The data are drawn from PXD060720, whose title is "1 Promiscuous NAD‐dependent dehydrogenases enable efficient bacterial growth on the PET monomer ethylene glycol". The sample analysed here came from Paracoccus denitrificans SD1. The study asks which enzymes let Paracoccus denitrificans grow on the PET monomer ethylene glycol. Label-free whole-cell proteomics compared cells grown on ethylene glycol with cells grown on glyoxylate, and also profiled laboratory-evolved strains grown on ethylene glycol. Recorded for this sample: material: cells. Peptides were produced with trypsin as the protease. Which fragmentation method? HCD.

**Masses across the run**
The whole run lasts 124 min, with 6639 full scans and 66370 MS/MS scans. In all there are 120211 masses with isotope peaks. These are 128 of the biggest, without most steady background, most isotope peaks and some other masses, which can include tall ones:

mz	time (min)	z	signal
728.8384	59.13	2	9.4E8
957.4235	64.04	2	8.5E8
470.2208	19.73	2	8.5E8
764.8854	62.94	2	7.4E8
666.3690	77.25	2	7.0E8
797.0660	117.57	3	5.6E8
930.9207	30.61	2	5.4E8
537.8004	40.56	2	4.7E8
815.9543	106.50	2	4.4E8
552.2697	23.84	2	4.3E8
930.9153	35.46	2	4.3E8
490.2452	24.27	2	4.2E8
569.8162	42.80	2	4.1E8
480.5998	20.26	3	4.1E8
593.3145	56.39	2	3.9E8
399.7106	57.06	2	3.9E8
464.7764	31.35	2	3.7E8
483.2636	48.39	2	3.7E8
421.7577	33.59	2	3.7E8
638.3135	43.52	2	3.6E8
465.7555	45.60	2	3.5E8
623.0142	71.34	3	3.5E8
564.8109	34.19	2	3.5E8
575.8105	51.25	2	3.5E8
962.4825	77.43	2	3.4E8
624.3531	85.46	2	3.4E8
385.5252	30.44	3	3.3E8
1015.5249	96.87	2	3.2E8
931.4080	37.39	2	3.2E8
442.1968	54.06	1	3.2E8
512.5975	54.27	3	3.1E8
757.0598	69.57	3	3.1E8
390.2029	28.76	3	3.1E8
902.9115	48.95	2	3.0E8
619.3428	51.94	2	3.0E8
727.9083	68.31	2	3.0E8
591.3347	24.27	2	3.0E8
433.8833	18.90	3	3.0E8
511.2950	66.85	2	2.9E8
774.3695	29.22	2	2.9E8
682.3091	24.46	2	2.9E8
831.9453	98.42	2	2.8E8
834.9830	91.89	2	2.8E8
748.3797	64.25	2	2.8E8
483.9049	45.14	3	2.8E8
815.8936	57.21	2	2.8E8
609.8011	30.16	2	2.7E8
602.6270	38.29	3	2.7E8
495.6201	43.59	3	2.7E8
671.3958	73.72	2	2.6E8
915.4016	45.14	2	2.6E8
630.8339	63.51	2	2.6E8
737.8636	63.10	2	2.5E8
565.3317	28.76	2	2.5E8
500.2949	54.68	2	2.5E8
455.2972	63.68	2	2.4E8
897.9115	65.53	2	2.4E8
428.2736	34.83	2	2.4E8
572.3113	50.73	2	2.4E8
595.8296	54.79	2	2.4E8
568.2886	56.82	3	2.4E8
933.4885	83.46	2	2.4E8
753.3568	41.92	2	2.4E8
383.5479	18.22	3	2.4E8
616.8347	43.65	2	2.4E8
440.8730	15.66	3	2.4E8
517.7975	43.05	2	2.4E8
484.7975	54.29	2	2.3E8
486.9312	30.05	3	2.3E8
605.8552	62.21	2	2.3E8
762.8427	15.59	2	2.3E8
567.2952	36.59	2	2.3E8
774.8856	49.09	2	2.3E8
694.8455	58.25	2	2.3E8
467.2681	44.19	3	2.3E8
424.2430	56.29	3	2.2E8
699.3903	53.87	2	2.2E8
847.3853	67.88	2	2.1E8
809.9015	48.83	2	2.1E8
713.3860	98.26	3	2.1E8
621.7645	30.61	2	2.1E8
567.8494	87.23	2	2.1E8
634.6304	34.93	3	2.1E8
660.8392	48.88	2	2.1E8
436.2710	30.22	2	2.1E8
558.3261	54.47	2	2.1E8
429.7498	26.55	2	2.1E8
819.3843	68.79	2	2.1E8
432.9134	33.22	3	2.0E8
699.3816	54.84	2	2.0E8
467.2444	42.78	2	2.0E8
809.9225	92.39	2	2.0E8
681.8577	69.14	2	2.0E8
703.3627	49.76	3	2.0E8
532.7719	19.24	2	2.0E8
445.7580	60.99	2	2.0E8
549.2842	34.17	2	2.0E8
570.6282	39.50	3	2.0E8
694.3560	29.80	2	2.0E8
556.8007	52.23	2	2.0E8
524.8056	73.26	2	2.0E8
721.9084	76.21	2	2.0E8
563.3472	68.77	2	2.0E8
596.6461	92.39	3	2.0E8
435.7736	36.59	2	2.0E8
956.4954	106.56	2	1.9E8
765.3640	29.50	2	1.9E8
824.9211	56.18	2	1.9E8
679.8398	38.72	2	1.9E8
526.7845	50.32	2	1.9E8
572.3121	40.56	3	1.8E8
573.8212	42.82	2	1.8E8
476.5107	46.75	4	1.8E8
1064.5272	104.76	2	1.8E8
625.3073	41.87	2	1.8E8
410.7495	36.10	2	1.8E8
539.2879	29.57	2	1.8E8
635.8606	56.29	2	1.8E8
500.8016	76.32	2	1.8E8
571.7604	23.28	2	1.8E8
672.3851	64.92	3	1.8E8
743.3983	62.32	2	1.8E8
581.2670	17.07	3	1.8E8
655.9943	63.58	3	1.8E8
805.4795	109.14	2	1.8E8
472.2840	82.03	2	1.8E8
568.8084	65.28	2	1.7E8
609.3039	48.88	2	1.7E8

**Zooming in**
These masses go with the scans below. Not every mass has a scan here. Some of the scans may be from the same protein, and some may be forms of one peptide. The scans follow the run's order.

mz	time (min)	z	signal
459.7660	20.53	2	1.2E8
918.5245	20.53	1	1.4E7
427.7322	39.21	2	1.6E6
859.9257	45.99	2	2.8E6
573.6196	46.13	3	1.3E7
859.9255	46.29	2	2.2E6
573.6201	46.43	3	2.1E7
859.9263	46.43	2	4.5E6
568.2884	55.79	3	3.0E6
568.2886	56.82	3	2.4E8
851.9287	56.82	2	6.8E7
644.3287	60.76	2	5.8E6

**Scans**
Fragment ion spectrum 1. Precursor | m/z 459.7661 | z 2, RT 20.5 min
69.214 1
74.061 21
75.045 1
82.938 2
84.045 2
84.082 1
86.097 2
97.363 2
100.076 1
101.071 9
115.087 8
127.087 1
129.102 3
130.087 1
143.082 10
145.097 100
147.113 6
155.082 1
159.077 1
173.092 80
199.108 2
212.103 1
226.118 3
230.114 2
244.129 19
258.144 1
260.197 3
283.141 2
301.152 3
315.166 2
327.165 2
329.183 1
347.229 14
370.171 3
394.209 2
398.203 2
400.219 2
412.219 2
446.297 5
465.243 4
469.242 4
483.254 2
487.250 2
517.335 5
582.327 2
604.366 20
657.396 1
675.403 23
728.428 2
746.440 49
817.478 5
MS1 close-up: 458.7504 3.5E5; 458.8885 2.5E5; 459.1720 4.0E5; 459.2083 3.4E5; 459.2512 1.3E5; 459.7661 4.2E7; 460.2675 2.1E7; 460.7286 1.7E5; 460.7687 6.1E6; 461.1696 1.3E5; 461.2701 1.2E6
Peak labels: y1 +K = 147.113, y2 +I = 260.197, y3 +S = 347.229, y4 +V = 446.297, y5 +A = 517.335, y6 +S = 604.366, y7 +A = 675.403, y8 +A = 746.440, y9 +A = 817.478, b2 +TA = 173.092, b3 +A = 244.129, b4 +A = 315.166, y1-H2O = 129.102, y1-NH3 = 130.087, y7-H2O = 657.396, y8-H2O = 728.428, b2-H2O = 155.082, b3-H2O = 226.118, a1 = 74.061, a2 = 145.097, internal-AA-CO = 115.087, internal-AA = 143.082, internal-AS = 159.077, internal-AAS-H2O = 212.103, internal-AAS = 230.114, internal-SAV = 258.144, internal-AAAS = 301.152, internal-ASAV = 329.183, K-NH3 immonium = 84.082, L/I immonium = 86.097
Candidate: TAAASAVSIK (firm, 99%)
Source protein: Iminosuccinate reductase (bhcD, A1B8Z0)

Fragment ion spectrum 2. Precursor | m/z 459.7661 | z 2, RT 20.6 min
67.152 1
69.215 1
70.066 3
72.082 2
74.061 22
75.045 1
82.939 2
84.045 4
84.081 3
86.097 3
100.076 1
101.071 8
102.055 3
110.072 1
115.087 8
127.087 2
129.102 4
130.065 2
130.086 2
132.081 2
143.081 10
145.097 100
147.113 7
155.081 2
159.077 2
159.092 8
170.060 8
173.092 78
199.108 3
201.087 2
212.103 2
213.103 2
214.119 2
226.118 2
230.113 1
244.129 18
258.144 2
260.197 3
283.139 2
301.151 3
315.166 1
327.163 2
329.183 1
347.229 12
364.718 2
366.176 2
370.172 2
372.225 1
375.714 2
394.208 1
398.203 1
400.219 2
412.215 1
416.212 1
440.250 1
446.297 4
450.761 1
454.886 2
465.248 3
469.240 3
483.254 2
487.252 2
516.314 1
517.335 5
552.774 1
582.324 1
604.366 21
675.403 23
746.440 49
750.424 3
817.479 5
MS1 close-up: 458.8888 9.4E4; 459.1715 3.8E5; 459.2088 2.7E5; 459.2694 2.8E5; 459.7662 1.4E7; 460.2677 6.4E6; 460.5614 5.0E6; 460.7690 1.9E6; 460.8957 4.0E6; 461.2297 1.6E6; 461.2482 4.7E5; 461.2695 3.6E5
Same precursor as scan 1 and at about the same time. Recurring here: that scan's y2, y3, y4, y5, y6, y7, y8 and y9.
Peak labels: y1 +K = 147.113, y2 +I = 260.197, y3 +S = 347.229, y4 +V = 446.297, y5 +A = 517.335, y6 +S = 604.366, y7 +A = 675.403, y8 +A = 746.440, y9 +A = 817.479, b2 +TA = 173.092, b3 +A = 244.129, b4 +A = 315.166, y1-H2O = 129.102, y1-NH3 = 130.086, y8-H2O^2+ = 364.718, b2-H2O = 155.081, b3-H2O = 226.118, a1 = 74.061, a2 = 145.097, parent-H2O^2+ = 450.761, internal-AA-CO = 115.087, internal-AA = 143.081, internal-AS = 159.077, internal-AAS-H2O = 212.103, internal-AAA = 214.119, internal-AAS = 230.113, internal-SAV = 258.144, internal-AAAS = 301.151, internal-ASAV = 329.183, V immonium = 72.082, K-NH3 immonium = 84.081, L/I immonium = 86.097
Candidate: TAAASAVSIK (firm, 99%)
Source protein: Iminosuccinate reductase (bhcD, A1B8Z0)

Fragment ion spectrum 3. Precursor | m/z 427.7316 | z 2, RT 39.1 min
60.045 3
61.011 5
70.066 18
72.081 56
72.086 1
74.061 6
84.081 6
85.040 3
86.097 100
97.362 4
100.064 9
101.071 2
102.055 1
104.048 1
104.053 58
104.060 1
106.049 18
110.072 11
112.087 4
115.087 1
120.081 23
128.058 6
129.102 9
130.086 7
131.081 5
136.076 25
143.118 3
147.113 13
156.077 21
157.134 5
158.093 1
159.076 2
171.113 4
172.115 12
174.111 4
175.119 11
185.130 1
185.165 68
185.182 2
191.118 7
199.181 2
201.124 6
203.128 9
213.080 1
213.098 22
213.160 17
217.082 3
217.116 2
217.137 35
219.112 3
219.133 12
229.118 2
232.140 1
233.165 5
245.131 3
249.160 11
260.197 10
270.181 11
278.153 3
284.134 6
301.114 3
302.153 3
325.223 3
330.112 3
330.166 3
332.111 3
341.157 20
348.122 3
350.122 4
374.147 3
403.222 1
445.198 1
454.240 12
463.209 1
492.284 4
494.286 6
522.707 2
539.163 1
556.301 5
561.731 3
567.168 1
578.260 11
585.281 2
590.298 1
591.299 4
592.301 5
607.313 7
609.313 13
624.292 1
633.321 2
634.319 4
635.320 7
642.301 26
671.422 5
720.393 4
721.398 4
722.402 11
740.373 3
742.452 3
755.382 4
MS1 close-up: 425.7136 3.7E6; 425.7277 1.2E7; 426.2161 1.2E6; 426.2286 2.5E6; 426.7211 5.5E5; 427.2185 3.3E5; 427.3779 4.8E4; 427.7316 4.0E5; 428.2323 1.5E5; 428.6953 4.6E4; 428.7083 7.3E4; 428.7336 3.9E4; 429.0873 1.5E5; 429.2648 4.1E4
Peak labels: y1 +H = 156.077, y2 +G = 213.098, y3 +A = 284.134, y4 +G = 341.157, y5 +I = 454.240, y6 +M = 585.281, y7 +G = 642.301, y8 +L = 755.382, b2 +VL = 213.160, b3 +G = 270.181, a2 = 185.165, internal-LG-CO = 143.118, internal-LG = 171.113, internal-MI-CO = 217.137, internal-MI = 245.131, internal-LGM = 302.153, V immonium = 72.081, L/I immonium = 86.097, M immonium = 104.053, H immonium = 110.072
Candidate: VLGMIGAGH (firm, 99%)
Source protein: Iminosuccinate reductase (bhcD, A1B8Z0)

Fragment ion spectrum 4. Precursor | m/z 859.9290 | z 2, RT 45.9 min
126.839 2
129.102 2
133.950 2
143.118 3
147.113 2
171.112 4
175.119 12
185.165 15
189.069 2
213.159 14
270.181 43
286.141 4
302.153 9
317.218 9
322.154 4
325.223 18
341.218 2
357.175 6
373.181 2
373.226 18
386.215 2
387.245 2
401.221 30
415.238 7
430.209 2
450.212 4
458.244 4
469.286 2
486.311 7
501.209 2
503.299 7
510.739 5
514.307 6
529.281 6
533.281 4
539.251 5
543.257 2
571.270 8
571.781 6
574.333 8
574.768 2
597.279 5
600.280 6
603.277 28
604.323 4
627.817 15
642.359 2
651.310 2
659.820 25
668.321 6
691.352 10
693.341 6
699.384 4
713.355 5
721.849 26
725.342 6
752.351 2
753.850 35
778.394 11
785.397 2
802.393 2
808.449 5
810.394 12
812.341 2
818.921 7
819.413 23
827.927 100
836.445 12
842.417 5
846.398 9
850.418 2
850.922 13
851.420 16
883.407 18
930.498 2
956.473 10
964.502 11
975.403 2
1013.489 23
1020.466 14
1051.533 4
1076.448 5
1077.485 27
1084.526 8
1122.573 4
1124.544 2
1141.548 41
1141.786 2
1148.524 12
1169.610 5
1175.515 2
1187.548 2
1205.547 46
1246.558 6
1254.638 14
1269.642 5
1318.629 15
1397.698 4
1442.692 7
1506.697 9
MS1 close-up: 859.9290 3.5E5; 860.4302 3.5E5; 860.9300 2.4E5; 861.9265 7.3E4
Compared with scan 3, the neutral mass is about 864.39 Da heavier. The peaks in common include scan 3's b2 and b3. Shifted by that mass: that scan's y1 to 1020.466 (y8 here), y2 to 1077.485 (y9 here), y3 to 1148.524 (y10 here), y4 to 1205.547 (y11 here), y5 to 1318.629 (y12 here).
Peak labels: y1 +R = 175.119, y2 +M[Oxidation] = 322.154, y3 +Q = 450.212, y4 +F = 597.279, y5 +A = 668.321, y7 +QS = 883.407, y8 +H = 1020.466, y8^2+ = 510.739, y9 +G = 1077.485, y9^2+ = 539.251, y10 +A = 1148.524, y10^2+ = 574.768, y11 +G = 1205.547, y11^2+ = 603.277, y12 +I = 1318.629, y12^2+ = 659.820, y13^2+ +M = 725.342, y14 +G = 1506.697, y14^2+ = 753.850, y15^2+ +L = 810.394, b2 +VL = 213.159, b3 +G = 270.181, b4 +M = 401.221, b5 +I = 514.307, b7 +GA = 642.359, b8 +G = 699.384, b9 +H = 836.445, b10 +Q = 964.502, b11 +S = 1051.533, b12 +A = 1122.573, b13 +F = 1269.642, b14 +Q = 1397.698, y3-CH4SO = 386.215, y4-CH4SO = 533.281, y5-CH4SO = 604.323, y6-CH4SO = 691.352, y7-CH4SO = 819.413, y8-CH4SO = 956.473, y9-CH4SO = 1013.489, y10-CH4SO = 1084.526, y11-CH4SO = 1141.548, y12-CH4SO = 1254.638, y12-CH4SO^2+ = 627.817, y12-NH3^2+ = 651.310, y13-CH4SO^2+ = 693.341, y14-CH4SO = 1442.692, y14-CH4SO^2+ = 721.849, y15-CH4SO^2+ = 778.394, a2 = 185.165, a4 = 373.226, a5 = 486.311, a9 = 808.449, parent-CH4SO^2+ = 827.927, parent-H2O^2+ = 850.922, parent-NH3^2+ = 851.420, internal-LG-CO = 143.118, internal-LG = 171.112, internal-GM = 189.069, internal-LGM = 302.153, internal-LGMI = 415.238
Candidate: VLGMIGAGHQSAFQM[Oxidation]R (firm, 99%)
Source protein: Iminosuccinate reductase (bhcD, A1B8Z0)

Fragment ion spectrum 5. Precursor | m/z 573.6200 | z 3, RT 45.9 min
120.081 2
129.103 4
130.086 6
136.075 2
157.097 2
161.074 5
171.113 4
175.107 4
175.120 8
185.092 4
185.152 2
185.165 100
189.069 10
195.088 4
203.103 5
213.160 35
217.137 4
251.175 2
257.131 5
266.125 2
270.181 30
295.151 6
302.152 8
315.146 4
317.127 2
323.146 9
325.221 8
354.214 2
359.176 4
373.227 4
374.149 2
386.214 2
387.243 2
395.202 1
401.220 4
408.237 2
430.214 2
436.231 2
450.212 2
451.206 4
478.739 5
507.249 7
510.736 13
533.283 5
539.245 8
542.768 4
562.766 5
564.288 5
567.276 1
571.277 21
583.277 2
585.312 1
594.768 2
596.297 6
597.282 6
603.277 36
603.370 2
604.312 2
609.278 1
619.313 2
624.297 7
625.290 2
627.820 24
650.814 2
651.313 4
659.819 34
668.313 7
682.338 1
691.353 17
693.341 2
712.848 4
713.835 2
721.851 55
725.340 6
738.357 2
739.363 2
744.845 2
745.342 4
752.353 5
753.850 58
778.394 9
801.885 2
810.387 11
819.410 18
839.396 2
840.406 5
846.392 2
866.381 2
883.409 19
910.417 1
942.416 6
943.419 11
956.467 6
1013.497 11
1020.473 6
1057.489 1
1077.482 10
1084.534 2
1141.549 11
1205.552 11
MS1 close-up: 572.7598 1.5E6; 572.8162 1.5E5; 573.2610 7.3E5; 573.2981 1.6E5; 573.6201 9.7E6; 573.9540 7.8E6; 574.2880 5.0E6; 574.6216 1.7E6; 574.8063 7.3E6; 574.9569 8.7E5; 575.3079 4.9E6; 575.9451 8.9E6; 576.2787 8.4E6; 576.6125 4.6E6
The same neutral mass as scan 4, at another charge and at about the same time. Recurring here: scan 4's y9, y9^2+, y11, y11^2+, y12^2+, y13^2+, y14^2+ and y15^2+.
Peak labels: y1 +R = 175.120, y3 +QM[Oxidation] = 450.212, y4 +F = 597.282, y5 +A = 668.313, y7 +QS = 883.409, y8 +H = 1020.473, y8^2+ = 510.736, y9 +G = 1077.482, y9^2+ = 539.245, y11 +GA = 1205.552, y11^2+ = 603.277, y12^2+ +I = 659.819, y13^2+ +M = 725.340, y14^2+ +G = 753.850, y15^2+ +L = 810.387, b2 +VL = 213.160, b3 +G = 270.181, b4 +M = 401.220, y3-CH4SO = 386.214, y4-CH4SO = 533.283, y6-CH4SO = 691.353, y7-CH4SO = 819.410, y7-NH3 = 866.381, y8-CH4SO = 956.467, y8-CH4SO^2+ = 478.739, y9-CH4SO = 1013.497, y9-CH4SO^2+ = 507.249, y10-CH4SO = 1084.534, y11-CH4SO = 1141.549, y11-CH4SO^2+ = 571.277, y11-NH3^2+ = 594.768, y12-CH4SO^2+ = 627.820, y12-H2O^2+ = 650.814, y12-NH3^2+ = 651.313, y13-CH4SO^2+ = 693.341, y14-CH4SO^2+ = 721.851, y14-H2O^2+ = 744.845, y14-NH3^2+ = 745.342, y15-CH4SO^2+ = 778.394, y15-NH3^2+ = 801.885, a2 = 185.165, a4 = 373.227, internal-GM-CO = 161.074, internal-LG = 171.113, internal-GM = 189.069, internal-GH = 195.088, internal-HQ = 266.125, internal-LGM = 302.152, internal-GHQ = 323.146, internal-GMIG = 359.176, F immonium = 120.081
Candidate: VLGMIGAGHQSAFQM[Oxidation]R (firm, 99%)
Source protein: Iminosuccinate reductase (bhcD, A1B8Z0)

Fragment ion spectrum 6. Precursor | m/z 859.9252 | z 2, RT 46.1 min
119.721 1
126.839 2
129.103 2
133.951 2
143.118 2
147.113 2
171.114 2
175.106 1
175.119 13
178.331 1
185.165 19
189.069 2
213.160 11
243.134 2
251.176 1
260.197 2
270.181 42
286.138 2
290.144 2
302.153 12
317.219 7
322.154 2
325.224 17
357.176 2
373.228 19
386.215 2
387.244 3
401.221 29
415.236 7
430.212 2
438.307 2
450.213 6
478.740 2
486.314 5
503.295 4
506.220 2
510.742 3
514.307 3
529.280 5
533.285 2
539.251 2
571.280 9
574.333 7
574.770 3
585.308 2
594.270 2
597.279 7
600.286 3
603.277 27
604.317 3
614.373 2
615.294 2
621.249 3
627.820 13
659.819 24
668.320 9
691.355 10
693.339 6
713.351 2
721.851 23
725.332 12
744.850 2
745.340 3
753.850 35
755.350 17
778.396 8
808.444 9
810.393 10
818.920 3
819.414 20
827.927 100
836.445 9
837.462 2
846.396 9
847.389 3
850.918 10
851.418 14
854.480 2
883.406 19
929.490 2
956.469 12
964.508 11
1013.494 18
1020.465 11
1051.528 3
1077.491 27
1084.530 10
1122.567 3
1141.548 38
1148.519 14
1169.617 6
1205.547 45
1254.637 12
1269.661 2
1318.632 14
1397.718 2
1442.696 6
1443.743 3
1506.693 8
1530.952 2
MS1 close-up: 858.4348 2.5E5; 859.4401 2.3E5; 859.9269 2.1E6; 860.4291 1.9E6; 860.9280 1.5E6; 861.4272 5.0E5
The same neutral mass as scan 5, at another charge and at about the same time. The peaks in common include that scan's y9, y9^2+, y11, y11^2+, y12^2+, y13^2+, y14^2+ and y15^2+.
Peak labels: y1 +R = 175.119, y2 +M[Oxidation] = 322.154, y3 +Q = 450.213, y4 +F = 597.279, y5 +A = 668.320, y6 +S = 755.350, y7 +Q = 883.406, y8 +H = 1020.465, y8^2+ = 510.742, y9 +G = 1077.491, y9^2+ = 539.251, y10 +A = 1148.519, y10^2+ = 574.770, y11 +G = 1205.547, y11^2+ = 603.277, y12 +I = 1318.632, y12^2+ = 659.819, y13^2+ +M = 725.332, y14 +G = 1506.693, y14^2+ = 753.850, y15^2+ +L = 810.393, b2 +VL = 213.160, b3 +G = 270.181, b4 +M = 401.221, b5 +I = 514.307, b9 = 836.445, b10 +Q = 964.508, b11 +S = 1051.528, b12 +A = 1122.567, y3-CH4SO = 386.215, y4-CH4SO = 533.285, y5-CH4SO = 604.317, y6-CH4SO = 691.355, y7-CH4SO = 819.414, y8-CH4SO = 956.469, y8-CH4SO^2+ = 478.740, y9-CH4SO = 1013.494, y10-CH4SO = 1084.530, y11-CH4SO = 1141.548, y11-CH4SO^2+ = 571.280, y11-H2O^2+ = 594.270, y12-CH4SO = 1254.637, y12-CH4SO^2+ = 627.820, y13-CH4SO^2+ = 693.339, y14-CH4SO = 1442.696, y14-CH4SO^2+ = 721.851, y14-H2O^2+ = 744.850, y14-NH3^2+ = 745.340, y15-CH4SO^2+ = 778.396, a2 = 185.165, a4 = 373.228, a5 = 486.314, a9 = 808.444, parent-CH4SO^2+ = 827.927, parent-H2O^2+ = 850.918, parent-NH3^2+ = 851.418, internal-LG-CO = 143.118, internal-LG = 171.114, internal-GM = 189.069, internal-LGM = 302.153, internal-LGMI = 415.236
Candidate: VLGMIGAGHQSAFQM[Oxidation]R (firm, 99%)
Source protein: Iminosuccinate reductase (bhcD, A1B8Z0)

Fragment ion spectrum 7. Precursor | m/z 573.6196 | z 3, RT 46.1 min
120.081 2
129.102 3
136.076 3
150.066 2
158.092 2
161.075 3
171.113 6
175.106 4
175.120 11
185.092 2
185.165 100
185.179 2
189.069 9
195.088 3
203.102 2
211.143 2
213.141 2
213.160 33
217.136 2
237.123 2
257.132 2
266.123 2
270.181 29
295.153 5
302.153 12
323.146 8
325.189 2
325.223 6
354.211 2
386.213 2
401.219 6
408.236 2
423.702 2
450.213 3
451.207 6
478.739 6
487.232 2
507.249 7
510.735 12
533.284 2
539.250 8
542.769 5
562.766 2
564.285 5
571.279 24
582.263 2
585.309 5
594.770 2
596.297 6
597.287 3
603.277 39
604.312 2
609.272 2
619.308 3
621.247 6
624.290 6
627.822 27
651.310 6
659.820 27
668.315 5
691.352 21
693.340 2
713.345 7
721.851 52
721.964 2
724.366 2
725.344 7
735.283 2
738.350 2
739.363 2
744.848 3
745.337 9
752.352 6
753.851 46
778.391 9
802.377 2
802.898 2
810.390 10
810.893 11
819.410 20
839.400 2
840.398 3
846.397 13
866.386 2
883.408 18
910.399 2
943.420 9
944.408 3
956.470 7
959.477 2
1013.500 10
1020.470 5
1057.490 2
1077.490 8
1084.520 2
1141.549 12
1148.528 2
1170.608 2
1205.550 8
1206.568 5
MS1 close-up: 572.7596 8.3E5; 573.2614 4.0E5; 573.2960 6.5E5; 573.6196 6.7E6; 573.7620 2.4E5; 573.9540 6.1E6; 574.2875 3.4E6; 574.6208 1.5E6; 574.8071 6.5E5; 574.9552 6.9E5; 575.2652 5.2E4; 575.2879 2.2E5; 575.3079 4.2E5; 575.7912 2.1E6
The same neutral mass as scan 6, at another charge and at about the same time. Shared peaks include that scan's y9^2+, y10, y11, y11^2+, y12^2+, y13^2+, y14^2+ and y15^2+.
Peak labels: y1 +R = 175.120, y3 +QM[Oxidation] = 450.213, y4 +F = 597.287, y5 +A = 668.315, y7 +QS = 883.408, y8 +H = 1020.470, y8^2+ = 510.735, y9 +G = 1077.490, y9^2+ = 539.250, y10 +A = 1148.528, y11 +G = 1205.550, y11^2+ = 603.277, y12^2+ +I = 659.820, y13^2+ +M = 725.344, y14^2+ +G = 753.851, y15^2+ +L = 810.390, b2 +VL = 213.160, b3 +G = 270.181, b4 +M = 401.219, y1-NH3 = 158.092, y3-CH4SO = 386.213, y4-CH4SO = 533.284, y6-CH4SO = 691.352, y7-CH4SO = 819.410, y7-NH3 = 866.386, y8-CH4SO = 956.470, y8-CH4SO^2+ = 478.739, y9-CH4SO^2+ = 507.249, y11-CH4SO = 1141.549, y11-CH4SO^2+ = 571.279, y11-NH3^2+ = 594.770, y12-CH4SO^2+ = 627.822, y12-NH3^2+ = 651.310, y13-CH4SO^2+ = 693.340, y14-CH4SO^2+ = 721.851, y14-H2O^2+ = 744.848, y14-NH3^2+ = 745.337, y15-CH4SO^2+ = 778.391, a2 = 185.165, internal-GM-CO = 161.075, internal-LG = 171.113, internal-GM = 189.069, internal-GH = 195.088, internal-HQ = 266.123, internal-LGM = 302.153, internal-GHQ = 323.146, F immonium = 120.081, y15^2+ 13C = 810.893
Candidate: VLGMIGAGHQSAFQM[Oxidation]R (firm, 99%)
Source protein: Iminosuccinate reductase (bhcD, A1B8Z0)

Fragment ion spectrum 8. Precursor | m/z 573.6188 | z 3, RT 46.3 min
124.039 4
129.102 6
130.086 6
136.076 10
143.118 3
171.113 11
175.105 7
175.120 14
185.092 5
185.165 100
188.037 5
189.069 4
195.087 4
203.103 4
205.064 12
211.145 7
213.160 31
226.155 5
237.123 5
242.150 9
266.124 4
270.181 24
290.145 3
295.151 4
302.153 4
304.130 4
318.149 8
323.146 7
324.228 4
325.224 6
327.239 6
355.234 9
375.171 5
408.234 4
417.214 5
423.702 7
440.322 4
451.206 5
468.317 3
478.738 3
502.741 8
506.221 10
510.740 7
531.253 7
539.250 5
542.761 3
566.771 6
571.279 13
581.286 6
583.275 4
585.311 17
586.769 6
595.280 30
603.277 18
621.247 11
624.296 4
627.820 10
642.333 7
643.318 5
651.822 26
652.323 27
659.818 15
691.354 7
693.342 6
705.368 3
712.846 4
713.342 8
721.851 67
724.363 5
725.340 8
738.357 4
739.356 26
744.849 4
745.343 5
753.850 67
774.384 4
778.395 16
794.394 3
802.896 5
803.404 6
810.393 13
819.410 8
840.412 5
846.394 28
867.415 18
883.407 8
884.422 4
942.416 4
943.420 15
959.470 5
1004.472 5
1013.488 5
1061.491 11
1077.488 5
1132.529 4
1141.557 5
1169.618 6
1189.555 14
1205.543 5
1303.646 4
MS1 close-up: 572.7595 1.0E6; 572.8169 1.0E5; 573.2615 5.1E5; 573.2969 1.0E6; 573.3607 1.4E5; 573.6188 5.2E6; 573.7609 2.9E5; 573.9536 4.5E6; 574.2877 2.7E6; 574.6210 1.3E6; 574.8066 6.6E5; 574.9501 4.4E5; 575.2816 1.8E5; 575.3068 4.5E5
Same neutral mass as scan 6, at another charge and at about the same time. A modification may sit on another residue here, which would move the fragments between the two sites. The peaks in common include scan 6's b2, b3, y1, y13^2+, y14^2+ and y15^2+.
Peak labels: y1 +R = 175.120, y4 +FQM = 581.286, y5 +A = 652.323, y6 +S = 739.356, y7 +Q = 867.415, y8 +H = 1004.472, y8^2+ = 502.741, y9 +G = 1061.491, y9^2+ = 531.253, y10 +A = 1132.529, y10^2+ = 566.771, y11 +G = 1189.555, y11^2+ = 595.280, y12^2+ +I = 651.822, y13^2+ +M[Oxidation] = 725.340, y14^2+ +G = 753.850, y15^2+ +L = 810.393, b2 +VL = 213.160, b3 +G = 270.181, b4 +M[Oxidation] = 417.214, b13^2+ = 643.318, y5-NH3^2+ = 318.149, y11-NH3^2+ = 586.769, y13-CH4SO^2+ = 693.342, y14-CH4SO^2+ = 721.851, y14-H2O^2+ = 744.849, y14-NH3^2+ = 745.343, y15-CH4SO^2+ = 778.395, a2 = 185.165, internal-LG-CO = 143.118, internal-LG = 171.113, internal-GH = 195.087, internal-GM[Oxidation] = 205.064, internal-IGA = 242.150, internal-HQ = 266.124, internal-GHQ = 323.146, internal-GM[Oxidation]IG = 375.171
Candidate: VLGM[Oxidation]IGAGHQSAFQMR (firm, 99%)
Source protein: Iminosuccinate reductase (bhcD, A1B8Z0)

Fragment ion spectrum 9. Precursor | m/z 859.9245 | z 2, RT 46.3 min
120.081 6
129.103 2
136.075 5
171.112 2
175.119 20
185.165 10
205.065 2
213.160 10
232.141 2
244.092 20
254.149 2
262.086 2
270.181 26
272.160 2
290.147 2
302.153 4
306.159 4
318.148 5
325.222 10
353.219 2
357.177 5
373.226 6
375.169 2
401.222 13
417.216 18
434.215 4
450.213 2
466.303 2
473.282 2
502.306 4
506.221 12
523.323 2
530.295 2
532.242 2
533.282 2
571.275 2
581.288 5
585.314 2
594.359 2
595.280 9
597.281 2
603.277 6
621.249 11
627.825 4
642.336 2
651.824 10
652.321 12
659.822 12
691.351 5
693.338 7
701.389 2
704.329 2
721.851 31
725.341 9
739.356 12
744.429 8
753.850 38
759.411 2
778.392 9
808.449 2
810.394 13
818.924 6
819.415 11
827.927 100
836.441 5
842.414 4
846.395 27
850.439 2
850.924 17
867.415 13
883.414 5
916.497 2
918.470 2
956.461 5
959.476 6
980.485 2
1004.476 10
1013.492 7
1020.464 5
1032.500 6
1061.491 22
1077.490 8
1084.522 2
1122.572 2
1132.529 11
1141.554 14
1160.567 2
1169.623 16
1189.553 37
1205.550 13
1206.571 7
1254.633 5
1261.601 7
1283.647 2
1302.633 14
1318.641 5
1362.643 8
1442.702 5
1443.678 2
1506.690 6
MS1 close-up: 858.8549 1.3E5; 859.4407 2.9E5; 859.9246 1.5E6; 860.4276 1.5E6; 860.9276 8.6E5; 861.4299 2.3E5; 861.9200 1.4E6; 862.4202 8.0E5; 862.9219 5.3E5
Same neutral mass as scan 8, in a different charge state and at about the same time. The peaks in common include that scan's y9, y10, y11, y11^2+, y12^2+, y13^2+, y14^2+ and y15^2+.
Peak labels: y1 +R = 175.119, y2 +M = 306.159, y3 +Q = 434.215, y4 +F = 581.288, y5 +A = 652.321, y6 +S = 739.356, y7 +Q = 867.415, y8 +H = 1004.476, y9 +G = 1061.491, y10 +A = 1132.529, y11 +G = 1189.553, y11^2+ = 595.280, y12 +I = 1302.633, y12^2+ = 651.824, y13^2+ +M[Oxidation] = 725.341, y14 +G = 1506.690, y14^2+ = 753.850, y15^2+ +L = 810.394, b2 +VL = 213.160, b3 +G = 270.181, b4 +M[Oxidation] = 417.216, b5 +I = 530.295, y13-CH4SO^2+ = 693.338, y14-CH4SO = 1442.702, y14-CH4SO^2+ = 721.851, y15-CH4SO^2+ = 778.392, b4-CH4SO = 353.219, b5-CH4SO = 466.303, b6-CH4SO = 523.323, b7-CH4SO = 594.359, b10-CH4SO = 916.497, a2 = 185.165, a5 = 502.306, parent-CH4SO^2+ = 827.927, parent-H2O^2+ = 850.924, internal-LGM[Oxidation] = 318.148, internal-GM[Oxidation]IG = 375.169, F immonium = 120.081
Candidate: VLGM[Oxidation]IGAGHQSAFQMR (firm, 99%)
Source protein: Iminosuccinate reductase (bhcD, A1B8Z0)

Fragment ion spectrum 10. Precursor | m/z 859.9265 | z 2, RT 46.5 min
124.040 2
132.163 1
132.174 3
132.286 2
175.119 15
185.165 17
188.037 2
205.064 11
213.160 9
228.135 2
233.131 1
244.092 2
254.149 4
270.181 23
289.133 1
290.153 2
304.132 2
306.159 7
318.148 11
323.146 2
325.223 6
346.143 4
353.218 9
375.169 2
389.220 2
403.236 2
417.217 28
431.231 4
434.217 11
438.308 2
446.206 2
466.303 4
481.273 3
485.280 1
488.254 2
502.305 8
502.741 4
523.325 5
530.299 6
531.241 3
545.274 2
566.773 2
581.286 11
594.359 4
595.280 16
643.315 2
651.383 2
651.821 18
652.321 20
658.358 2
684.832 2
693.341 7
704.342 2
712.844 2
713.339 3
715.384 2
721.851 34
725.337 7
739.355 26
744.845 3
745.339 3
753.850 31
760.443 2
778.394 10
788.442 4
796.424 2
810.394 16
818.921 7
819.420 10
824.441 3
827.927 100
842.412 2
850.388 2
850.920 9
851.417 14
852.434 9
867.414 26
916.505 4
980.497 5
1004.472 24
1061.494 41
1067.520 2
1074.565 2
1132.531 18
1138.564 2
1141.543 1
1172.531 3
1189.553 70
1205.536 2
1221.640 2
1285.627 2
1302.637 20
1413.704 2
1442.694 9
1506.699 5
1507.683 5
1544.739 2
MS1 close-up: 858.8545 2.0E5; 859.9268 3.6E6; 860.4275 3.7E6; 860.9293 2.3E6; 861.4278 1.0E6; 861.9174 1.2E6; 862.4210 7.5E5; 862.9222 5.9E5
Same neutral mass as scan 5, in a different charge state. A modification may sit on another residue here, which would move the fragments between the two sites. Recurring here: scan 5's b2, b3, y1, y13^2+, y14^2+ and y15^2+.
Peak labels: y1 +R = 175.119, y2 +M = 306.159, y3 +Q = 434.217, y4 +F = 581.286, y5 +A = 652.321, y6 +S = 739.355, y7 +Q = 867.414, y8 +H = 1004.472, y8^2+ = 502.741, y9 +G = 1061.494, y10 +A = 1132.531, y10^2+ = 566.773, y11 +G = 1189.553, y11^2+ = 595.280, y12 +I = 1302.637, y12^2+ = 651.821, y13^2+ +M[Oxidation] = 725.337, y14 +G = 1506.699, y14^2+ = 753.850, y15^2+ +L = 810.394, b2 +VL = 213.160, b3 +G = 270.181, b4 +M[Oxidation] = 417.217, b5 +I = 530.299, b7 +GA = 658.358, b8 +G = 715.384, b9 +H = 852.434, b10 +Q = 980.497, b11 +S = 1067.520, b12 +A = 1138.564, b13 +F = 1285.627, b13^2+ = 643.315, b14 +Q = 1413.704, b15 +M = 1544.739, y2-NH3 = 289.133, y7-NH3 = 850.388, y11-NH3 = 1172.531, y13-CH4SO^2+ = 693.341, y14-CH4SO = 1442.694, y14-CH4SO^2+ = 721.851, y14-H2O^2+ = 744.845, y14-NH3^2+ = 745.339, y15-CH4SO^2+ = 778.394, b4-CH4SO = 353.218, b5-CH4SO = 466.303, b6-CH4SO = 523.325, b7-CH4SO = 594.359, b8-CH4SO = 651.383, b9-CH4SO = 788.442, b10-CH4SO = 916.505, b12-CH4SO = 1074.565, b13-CH4SO = 1221.640, a2 = 185.165, a4 = 389.220, a5 = 502.305, a9 = 824.441, parent-CH4SO^2+ = 827.927, parent-H2O^2+ = 850.920, parent-NH3^2+ = 851.417, internal-GM[Oxidation] = 205.064, internal-LGM[Oxidation] = 318.148, internal-GHQ = 323.146, internal-GM[Oxidation]IG = 375.169, internal-LGM[Oxidation]I = 431.231
Candidate: VLGM[Oxidation]IGAGHQSAFQMR (firm, 99%)
Source protein: Iminosuccinate reductase (bhcD, A1B8Z0)

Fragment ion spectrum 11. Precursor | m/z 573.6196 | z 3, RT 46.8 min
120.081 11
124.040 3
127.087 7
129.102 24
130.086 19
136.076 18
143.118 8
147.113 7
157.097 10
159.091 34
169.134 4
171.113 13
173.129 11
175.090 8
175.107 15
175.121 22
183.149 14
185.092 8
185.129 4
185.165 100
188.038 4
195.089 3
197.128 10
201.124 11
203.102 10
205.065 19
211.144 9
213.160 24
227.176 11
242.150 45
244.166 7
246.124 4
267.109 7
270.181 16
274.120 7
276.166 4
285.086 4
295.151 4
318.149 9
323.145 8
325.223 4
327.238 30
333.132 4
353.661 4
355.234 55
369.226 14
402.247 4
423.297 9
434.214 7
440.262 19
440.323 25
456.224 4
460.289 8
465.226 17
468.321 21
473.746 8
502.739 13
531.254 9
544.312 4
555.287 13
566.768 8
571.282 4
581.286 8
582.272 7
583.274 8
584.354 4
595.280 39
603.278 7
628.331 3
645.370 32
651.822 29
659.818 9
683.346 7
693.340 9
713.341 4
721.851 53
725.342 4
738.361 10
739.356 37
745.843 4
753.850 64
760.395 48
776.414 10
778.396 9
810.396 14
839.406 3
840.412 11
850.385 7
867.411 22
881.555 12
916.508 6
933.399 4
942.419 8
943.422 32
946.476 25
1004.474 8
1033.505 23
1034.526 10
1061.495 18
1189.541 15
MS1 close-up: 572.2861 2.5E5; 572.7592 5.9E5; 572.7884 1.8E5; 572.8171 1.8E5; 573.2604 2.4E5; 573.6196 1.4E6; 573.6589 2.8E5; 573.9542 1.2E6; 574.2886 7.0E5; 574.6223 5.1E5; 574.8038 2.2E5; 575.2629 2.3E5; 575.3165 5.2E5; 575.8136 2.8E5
The same precursor as scan 7. A modification may sit on another residue here, which would move the fragments between the two sites. Recurring here: that scan's b2, b3, y1, y13^2+, y14^2+ and y15^2+.
Peak labels: y1 +R = 175.121, y3 +QM = 434.214, y4 +F = 581.286, y6 +SA = 739.356, y7 +Q = 867.411, y8 +H = 1004.474, y8^2+ = 502.739, y9 +G = 1061.495, y9^2+ = 531.254, y10^2+ +A = 566.768, y11 +G = 1189.541, y11^2+ = 595.280, y12^2+ +I = 651.822, y13^2+ +M[Oxidation] = 725.342, y14^2+ +G = 753.850, y15^2+ +L = 810.396, b2 +VL = 213.160, b3 +G = 270.181, y5-NH3^2+ = 318.149, y7-NH3 = 850.385, y13-CH4SO^2+ = 693.340, y14-CH4SO^2+ = 721.851, y15-CH4SO^2+ = 778.396, a2 = 185.165, internal-IGA = 242.150, internal-GHQ = 323.145, F immonium = 120.081
Candidate: VLGM[Oxidation]IGAGHQSAFQMR (firm, 99%)
Source protein: Iminosuccinate reductase (bhcD, A1B8Z0)

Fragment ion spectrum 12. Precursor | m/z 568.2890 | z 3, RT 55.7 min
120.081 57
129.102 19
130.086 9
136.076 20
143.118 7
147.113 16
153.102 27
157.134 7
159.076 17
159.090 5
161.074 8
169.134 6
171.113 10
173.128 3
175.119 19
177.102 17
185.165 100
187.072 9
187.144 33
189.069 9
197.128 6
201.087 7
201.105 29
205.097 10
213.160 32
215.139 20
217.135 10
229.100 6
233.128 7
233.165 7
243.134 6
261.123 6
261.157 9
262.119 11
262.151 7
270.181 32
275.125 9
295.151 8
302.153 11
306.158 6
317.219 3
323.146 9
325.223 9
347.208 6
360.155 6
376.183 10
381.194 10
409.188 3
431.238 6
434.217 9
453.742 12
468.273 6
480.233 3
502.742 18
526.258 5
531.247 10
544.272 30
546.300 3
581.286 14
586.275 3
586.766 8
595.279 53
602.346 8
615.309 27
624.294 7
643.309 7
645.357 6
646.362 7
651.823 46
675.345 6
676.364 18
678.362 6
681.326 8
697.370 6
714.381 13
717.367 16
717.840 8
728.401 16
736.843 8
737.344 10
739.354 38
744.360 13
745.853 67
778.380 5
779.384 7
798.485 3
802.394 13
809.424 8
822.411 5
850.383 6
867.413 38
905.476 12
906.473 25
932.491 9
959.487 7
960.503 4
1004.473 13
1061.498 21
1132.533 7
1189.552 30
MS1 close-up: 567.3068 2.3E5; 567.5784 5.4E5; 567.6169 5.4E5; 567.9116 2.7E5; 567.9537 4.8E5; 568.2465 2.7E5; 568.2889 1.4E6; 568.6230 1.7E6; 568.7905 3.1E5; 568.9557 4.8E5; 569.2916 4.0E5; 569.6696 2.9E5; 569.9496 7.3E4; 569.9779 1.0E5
Relative to scan 9, this peptide measures about 15.99 Da lighter. The peaks in common include scan 9's y6, y7, y8, y9, y10, y11, y11^2+ and y12^2+. Moved by the same mass, divided by the ion's charge: scan 9's y14^2+ to 745.853, y15^2+ to 802.394.
Peak labels: y1 +R = 175.119, y2 +M = 306.158, y3 +Q = 434.217, y4 +F = 581.286, y6 +SA = 739.354, y7 +Q = 867.413, y8 +H = 1004.473, y8^2+ = 502.742, y9 +G = 1061.498, y9^2+ = 531.247, y10 +A = 1132.533, y11 +G = 1189.552, y11^2+ = 595.279, y12^2+ +I = 651.823, y14^2+ +GM = 745.853, y15^2+ +L = 802.394, b2 +VL = 213.160, b3 +G = 270.181, y7-NH3 = 850.383, y11-H2O^2+ = 586.275, y11-NH3^2+ = 586.766, y12-NH3^2+ = 643.309, y14-H2O^2+ = 736.843, y14-NH3^2+ = 737.344, a2 = 185.165, internal-LG-CO = 143.118, internal-SA = 159.076, internal-GM-CO = 161.074, internal-LG = 171.113, internal-GM = 189.069, internal-LGM = 302.153, internal-GHQ = 323.146, F immonium = 120.081
Candidate: VLGMIGAGHQSAFQMR (firm, 99%)
Source protein: Iminosuccinate reductase (bhcD, A1B8Z0)

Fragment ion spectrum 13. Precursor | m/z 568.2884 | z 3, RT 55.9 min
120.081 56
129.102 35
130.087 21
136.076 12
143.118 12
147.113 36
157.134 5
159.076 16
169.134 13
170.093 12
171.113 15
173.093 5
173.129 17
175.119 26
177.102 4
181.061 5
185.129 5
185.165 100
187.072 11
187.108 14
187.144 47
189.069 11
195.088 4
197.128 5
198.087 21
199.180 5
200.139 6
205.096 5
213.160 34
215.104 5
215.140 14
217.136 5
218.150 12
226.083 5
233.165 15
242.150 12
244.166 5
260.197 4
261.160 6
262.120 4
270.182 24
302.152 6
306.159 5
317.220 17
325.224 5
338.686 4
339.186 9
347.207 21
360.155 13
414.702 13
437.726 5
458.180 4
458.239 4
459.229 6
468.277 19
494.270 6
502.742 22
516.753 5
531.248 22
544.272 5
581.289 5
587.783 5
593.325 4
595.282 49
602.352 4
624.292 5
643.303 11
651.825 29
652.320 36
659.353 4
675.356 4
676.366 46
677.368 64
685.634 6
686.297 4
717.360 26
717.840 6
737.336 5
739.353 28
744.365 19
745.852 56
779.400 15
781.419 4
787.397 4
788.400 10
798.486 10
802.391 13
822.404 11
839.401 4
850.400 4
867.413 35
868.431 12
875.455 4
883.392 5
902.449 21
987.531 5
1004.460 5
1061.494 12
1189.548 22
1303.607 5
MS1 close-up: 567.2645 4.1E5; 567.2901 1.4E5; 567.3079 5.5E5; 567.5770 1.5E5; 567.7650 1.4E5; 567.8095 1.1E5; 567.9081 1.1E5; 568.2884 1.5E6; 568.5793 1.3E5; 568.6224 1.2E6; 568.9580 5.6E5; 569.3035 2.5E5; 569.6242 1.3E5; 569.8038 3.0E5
Same precursor as scan 12 and at about the same time. Recurring here: that scan's y8^2+, y9, y9^2+, y11, y11^2+, y12^2+, y14^2+ and y15^2+.
Peak labels: y1 +R = 175.119, y2 +M = 306.159, y4 +FQ = 581.289, y5 +A = 652.320, y6 +S = 739.353, y7 +Q = 867.413, y8 +H = 1004.460, y8^2+ = 502.742, y9 +G = 1061.494, y9^2+ = 531.248, y11 +GA = 1189.548, y11^2+ = 595.282, y12^2+ +I = 651.825, y14^2+ +GM = 745.852, y15^2+ +L = 802.391, b2 +VL = 213.160, b3 +G = 270.182, y7-NH3 = 850.400, y12-NH3^2+ = 643.303, y14-NH3^2+ = 737.336, a2 = 185.165, internal-LG-CO = 143.118, internal-SA = 159.076, internal-LG = 171.113, internal-GM = 189.069, internal-GH = 195.088, internal-IGA = 242.150, internal-LGM = 302.152, F immonium = 120.081
Candidate: VLGMIGAGHQSAFQMR (firm, 99%)
Source protein: Iminosuccinate reductase (bhcD, A1B8Z0)

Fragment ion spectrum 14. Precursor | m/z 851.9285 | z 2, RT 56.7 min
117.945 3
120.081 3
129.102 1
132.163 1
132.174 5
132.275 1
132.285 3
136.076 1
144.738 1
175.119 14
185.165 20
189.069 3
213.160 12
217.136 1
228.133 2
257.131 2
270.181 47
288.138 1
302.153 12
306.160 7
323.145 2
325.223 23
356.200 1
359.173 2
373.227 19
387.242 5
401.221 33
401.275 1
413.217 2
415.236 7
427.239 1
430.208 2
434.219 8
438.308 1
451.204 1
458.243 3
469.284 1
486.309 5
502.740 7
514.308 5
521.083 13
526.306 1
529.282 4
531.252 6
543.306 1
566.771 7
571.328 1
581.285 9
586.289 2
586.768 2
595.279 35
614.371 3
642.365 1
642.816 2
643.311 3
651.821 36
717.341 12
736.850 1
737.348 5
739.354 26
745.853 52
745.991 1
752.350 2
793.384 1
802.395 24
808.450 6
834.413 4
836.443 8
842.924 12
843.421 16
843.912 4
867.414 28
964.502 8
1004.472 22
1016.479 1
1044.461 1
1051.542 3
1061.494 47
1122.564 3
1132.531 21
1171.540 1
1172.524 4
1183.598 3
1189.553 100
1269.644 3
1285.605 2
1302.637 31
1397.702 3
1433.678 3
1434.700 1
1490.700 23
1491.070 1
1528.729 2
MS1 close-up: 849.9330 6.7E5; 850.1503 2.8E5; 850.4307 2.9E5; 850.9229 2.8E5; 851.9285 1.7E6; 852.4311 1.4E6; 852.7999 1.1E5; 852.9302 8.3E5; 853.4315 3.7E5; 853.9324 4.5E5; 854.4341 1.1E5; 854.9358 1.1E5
Same neutral mass as scan 13, at another charge. Shared peaks include that scan's y8^2+, y9, y9^2+, y11, y11^2+, y12^2+, y14^2+ and y15^2+.
Peak labels: y1 +R = 175.119, y2 +M = 306.160, y3 +Q = 434.219, y4 +F = 581.285, y6 +SA = 739.354, y7 +Q = 867.414, y8 +H = 1004.472, y8^2+ = 502.740, y9 +G = 1061.494, y9^2+ = 531.252, y10 +A = 1132.531, y10^2+ = 566.771, y11 +G = 1189.553, y11^2+ = 595.279, y12 +I = 1302.637, y12^2+ = 651.821, y13 +M = 1433.678, y13^2+ = 717.341, y14 +G = 1490.700, y14^2+ = 745.853, y15^2+ +L = 802.395, b2 +VL = 213.160, b3 +G = 270.181, b4 +M = 401.221, b5 +I = 514.308, b6 +G = 571.328, b7 +A = 642.365, b9 +GH = 836.443, b10 +Q = 964.502, b11 +S = 1051.542, b12 +A = 1122.564, b13 +F = 1269.644, b14 +Q = 1397.702, b15 +M = 1528.729, y9-NH3 = 1044.461, y11-H2O = 1171.540, y11-NH3 = 1172.524, y11-NH3^2+ = 586.768, y12-NH3 = 1285.605, y12-H2O^2+ = 642.816, y12-NH3^2+ = 643.311, y14-H2O^2+ = 736.850, y15-H2O^2+ = 793.384, a2 = 185.165, a4 = 373.227, a5 = 486.309, a7 = 614.371, a9 = 808.450, parent-H2O^2+ = 842.924, parent-NH3^2+ = 843.421, internal-GM = 189.069, internal-LGM = 302.153, internal-GHQ = 323.145, internal-GMIG = 359.173, internal-LGMI = 415.236, F immonium = 120.081
Candidate: VLGMIGAGHQSAFQMR (firm, 99%)
Source protein: Iminosuccinate reductase (bhcD, A1B8Z0)

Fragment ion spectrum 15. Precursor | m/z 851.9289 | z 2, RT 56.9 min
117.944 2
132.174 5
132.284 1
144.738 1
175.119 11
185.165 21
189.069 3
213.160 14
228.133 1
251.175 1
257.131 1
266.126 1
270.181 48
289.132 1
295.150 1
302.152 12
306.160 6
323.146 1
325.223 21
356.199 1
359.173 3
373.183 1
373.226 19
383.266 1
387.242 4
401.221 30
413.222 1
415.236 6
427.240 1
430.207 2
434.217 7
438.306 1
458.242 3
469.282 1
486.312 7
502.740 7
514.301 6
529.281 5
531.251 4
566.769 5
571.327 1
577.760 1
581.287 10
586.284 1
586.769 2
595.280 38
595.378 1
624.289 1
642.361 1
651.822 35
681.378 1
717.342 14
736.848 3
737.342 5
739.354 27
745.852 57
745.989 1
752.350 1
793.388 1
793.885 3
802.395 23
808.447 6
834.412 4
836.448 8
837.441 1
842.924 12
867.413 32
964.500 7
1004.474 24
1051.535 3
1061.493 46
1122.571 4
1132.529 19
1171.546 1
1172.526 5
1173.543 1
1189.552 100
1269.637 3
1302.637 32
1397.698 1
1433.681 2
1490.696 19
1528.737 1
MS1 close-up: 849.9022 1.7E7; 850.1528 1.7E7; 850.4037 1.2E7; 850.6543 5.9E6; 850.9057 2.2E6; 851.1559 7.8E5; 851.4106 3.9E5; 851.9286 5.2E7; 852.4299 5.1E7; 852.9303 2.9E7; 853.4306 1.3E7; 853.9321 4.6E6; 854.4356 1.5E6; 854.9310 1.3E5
Same neutral mass as scan 13, in a different charge state. Recurring here: scan 13's y8^2+, y9, y9^2+, y11, y11^2+, y12^2+, y14^2+ and y15^2+.
Peak labels: y1 +R = 175.119, y2 +M = 306.160, y3 +Q = 434.217, y4 +F = 581.287, y6 +SA = 739.354, y7 +Q = 867.413, y8 +H = 1004.474, y8^2+ = 502.740, y9 +G = 1061.493, y9^2+ = 531.251, y10 +A = 1132.529, y10^2+ = 566.769, y11 +G = 1189.552, y11^2+ = 595.280, y12 +I = 1302.637, y12^2+ = 651.822, y13 +M = 1433.681, y13^2+ = 717.342, y14 +G = 1490.696, y14^2+ = 745.852, y15^2+ +L = 802.395, b2 +VL = 213.160, b3 +G = 270.181, b4 +M = 401.221, b5 +I = 514.301, b6 +G = 571.327, b7 +A = 642.361, b9 +GH = 836.448, b10 +Q = 964.500, b11 +S = 1051.535, b12 +A = 1122.571, b13 +F = 1269.637, b14 +Q = 1397.698, b15 +M = 1528.737, y2-NH3 = 289.132, y11-H2O = 1171.546, y11-NH3 = 1172.526, y11-NH3^2+ = 586.769, y14-H2O^2+ = 736.848, y14-NH3^2+ = 737.342, y15-H2O^2+ = 793.388, y15-NH3^2+ = 793.885, b8-H2O = 681.378, a2 = 185.165, a4 = 373.226, a5 = 486.312, a9 = 808.447, parent-H2O^2+ = 842.924, internal-GM = 189.069, internal-HQ = 266.126, internal-LGM = 302.152, internal-GHQ = 323.146, internal-GMIG = 359.173, internal-LGMI = 415.236
Candidate: VLGMIGAGHQSAFQMR (firm, 99%)
Source protein: Iminosuccinate reductase (bhcD, A1B8Z0)

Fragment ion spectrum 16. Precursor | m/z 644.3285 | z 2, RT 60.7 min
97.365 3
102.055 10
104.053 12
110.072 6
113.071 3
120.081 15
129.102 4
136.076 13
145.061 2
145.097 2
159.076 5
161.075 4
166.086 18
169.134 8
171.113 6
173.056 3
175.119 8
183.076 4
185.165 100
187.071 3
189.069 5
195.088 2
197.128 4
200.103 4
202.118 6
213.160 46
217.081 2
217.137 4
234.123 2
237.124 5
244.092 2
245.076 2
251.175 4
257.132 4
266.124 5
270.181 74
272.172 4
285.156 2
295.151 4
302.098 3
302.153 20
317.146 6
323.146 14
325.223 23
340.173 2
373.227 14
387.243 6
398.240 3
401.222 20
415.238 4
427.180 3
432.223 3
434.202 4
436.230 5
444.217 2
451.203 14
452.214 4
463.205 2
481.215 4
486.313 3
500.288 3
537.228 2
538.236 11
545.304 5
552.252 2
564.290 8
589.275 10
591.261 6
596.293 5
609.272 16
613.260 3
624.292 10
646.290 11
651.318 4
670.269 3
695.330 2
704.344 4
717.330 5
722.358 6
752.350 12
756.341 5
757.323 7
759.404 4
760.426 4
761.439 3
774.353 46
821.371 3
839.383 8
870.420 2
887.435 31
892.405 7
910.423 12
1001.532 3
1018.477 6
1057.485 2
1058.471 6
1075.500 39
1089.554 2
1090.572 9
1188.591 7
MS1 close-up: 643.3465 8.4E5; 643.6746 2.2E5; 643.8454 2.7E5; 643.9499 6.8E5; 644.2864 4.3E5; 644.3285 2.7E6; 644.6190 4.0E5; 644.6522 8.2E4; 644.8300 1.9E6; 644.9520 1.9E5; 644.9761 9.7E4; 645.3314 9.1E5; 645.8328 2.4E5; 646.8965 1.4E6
Relative to scan 14, this peptide measures about 415.20 Da lighter. The peaks in common include scan 14's b2, b3 and b4. Moved by the same mass: scan 14's y4 to 166.086 (y1 here), y7 to 452.214 (y4 here), y8 to 589.275 (y5 here), y9 to 646.290 (y6 here), y10 to 717.330 (y7 here).
Peak labels: y1 +F = 166.086, y2 +A = 237.124, y4 +QS = 452.214, y5 +H = 589.275, y6 +G = 646.290, y7 +A = 717.330, y8 +G = 774.353, y9 +I = 887.435, y10 +M = 1018.477, y11 +G = 1075.500, y12 +L = 1188.591, b2 +VL = 213.160, b3 +G = 270.181, b4 +M = 401.222, y4-H2O = 434.202, y8-H2O = 756.341, y8-NH3 = 757.323, y11-H2O = 1057.485, y11-NH3 = 1058.471, a2 = 185.165, a4 = 373.227, internal-SA = 159.076, internal-GM-CO = 161.075, internal-LG = 171.113, internal-GM = 189.069, internal-GH = 195.088, internal-HQ = 266.124, internal-LGM = 302.153, internal-GHQ = 323.146, internal-LGMI = 415.238, M immonium = 104.053, H immonium = 110.072, F immonium = 120.081
Candidate: VLGMIGAGHQSAF (firm, 99%)
Source protein: Iminosuccinate reductase (bhcD, A1B8Z0)

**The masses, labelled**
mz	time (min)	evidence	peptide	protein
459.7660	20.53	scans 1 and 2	TAAASAVSIK	bhcD
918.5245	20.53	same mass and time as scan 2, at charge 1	TAAASAVSIK	bhcD
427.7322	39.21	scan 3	VLGMIGAGH	bhcD
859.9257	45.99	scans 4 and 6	VLGMIGAGHQSAFQM[Oxidation]R	bhcD
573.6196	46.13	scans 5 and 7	VLGMIGAGHQSAFQM[Oxidation]R	bhcD
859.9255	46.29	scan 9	VLGM[Oxidation]IGAGHQSAFQMR	bhcD
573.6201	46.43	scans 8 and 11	VLGM[Oxidation]IGAGHQSAFQMR	bhcD
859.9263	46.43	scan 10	VLGM[Oxidation]IGAGHQSAFQMR	bhcD
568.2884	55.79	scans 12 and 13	VLGMIGAGHQSAFQMR	bhcD
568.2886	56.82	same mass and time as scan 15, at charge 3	VLGMIGAGHQSAFQMR	bhcD
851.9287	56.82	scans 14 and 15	VLGMIGAGHQSAFQMR	bhcD
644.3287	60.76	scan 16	VLGMIGAGHQSAF	bhcD

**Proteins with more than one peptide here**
- Scans 1, 2, 3, 4, 5, 6, 7, 8, 9, 10, 11, 12, 13, 14, 15 and 16: 4 peptides of Iminosuccinate reductase (bhcD, A1B8Z0). These scans cover residues 111-120 and 129-144 of its 320 residues.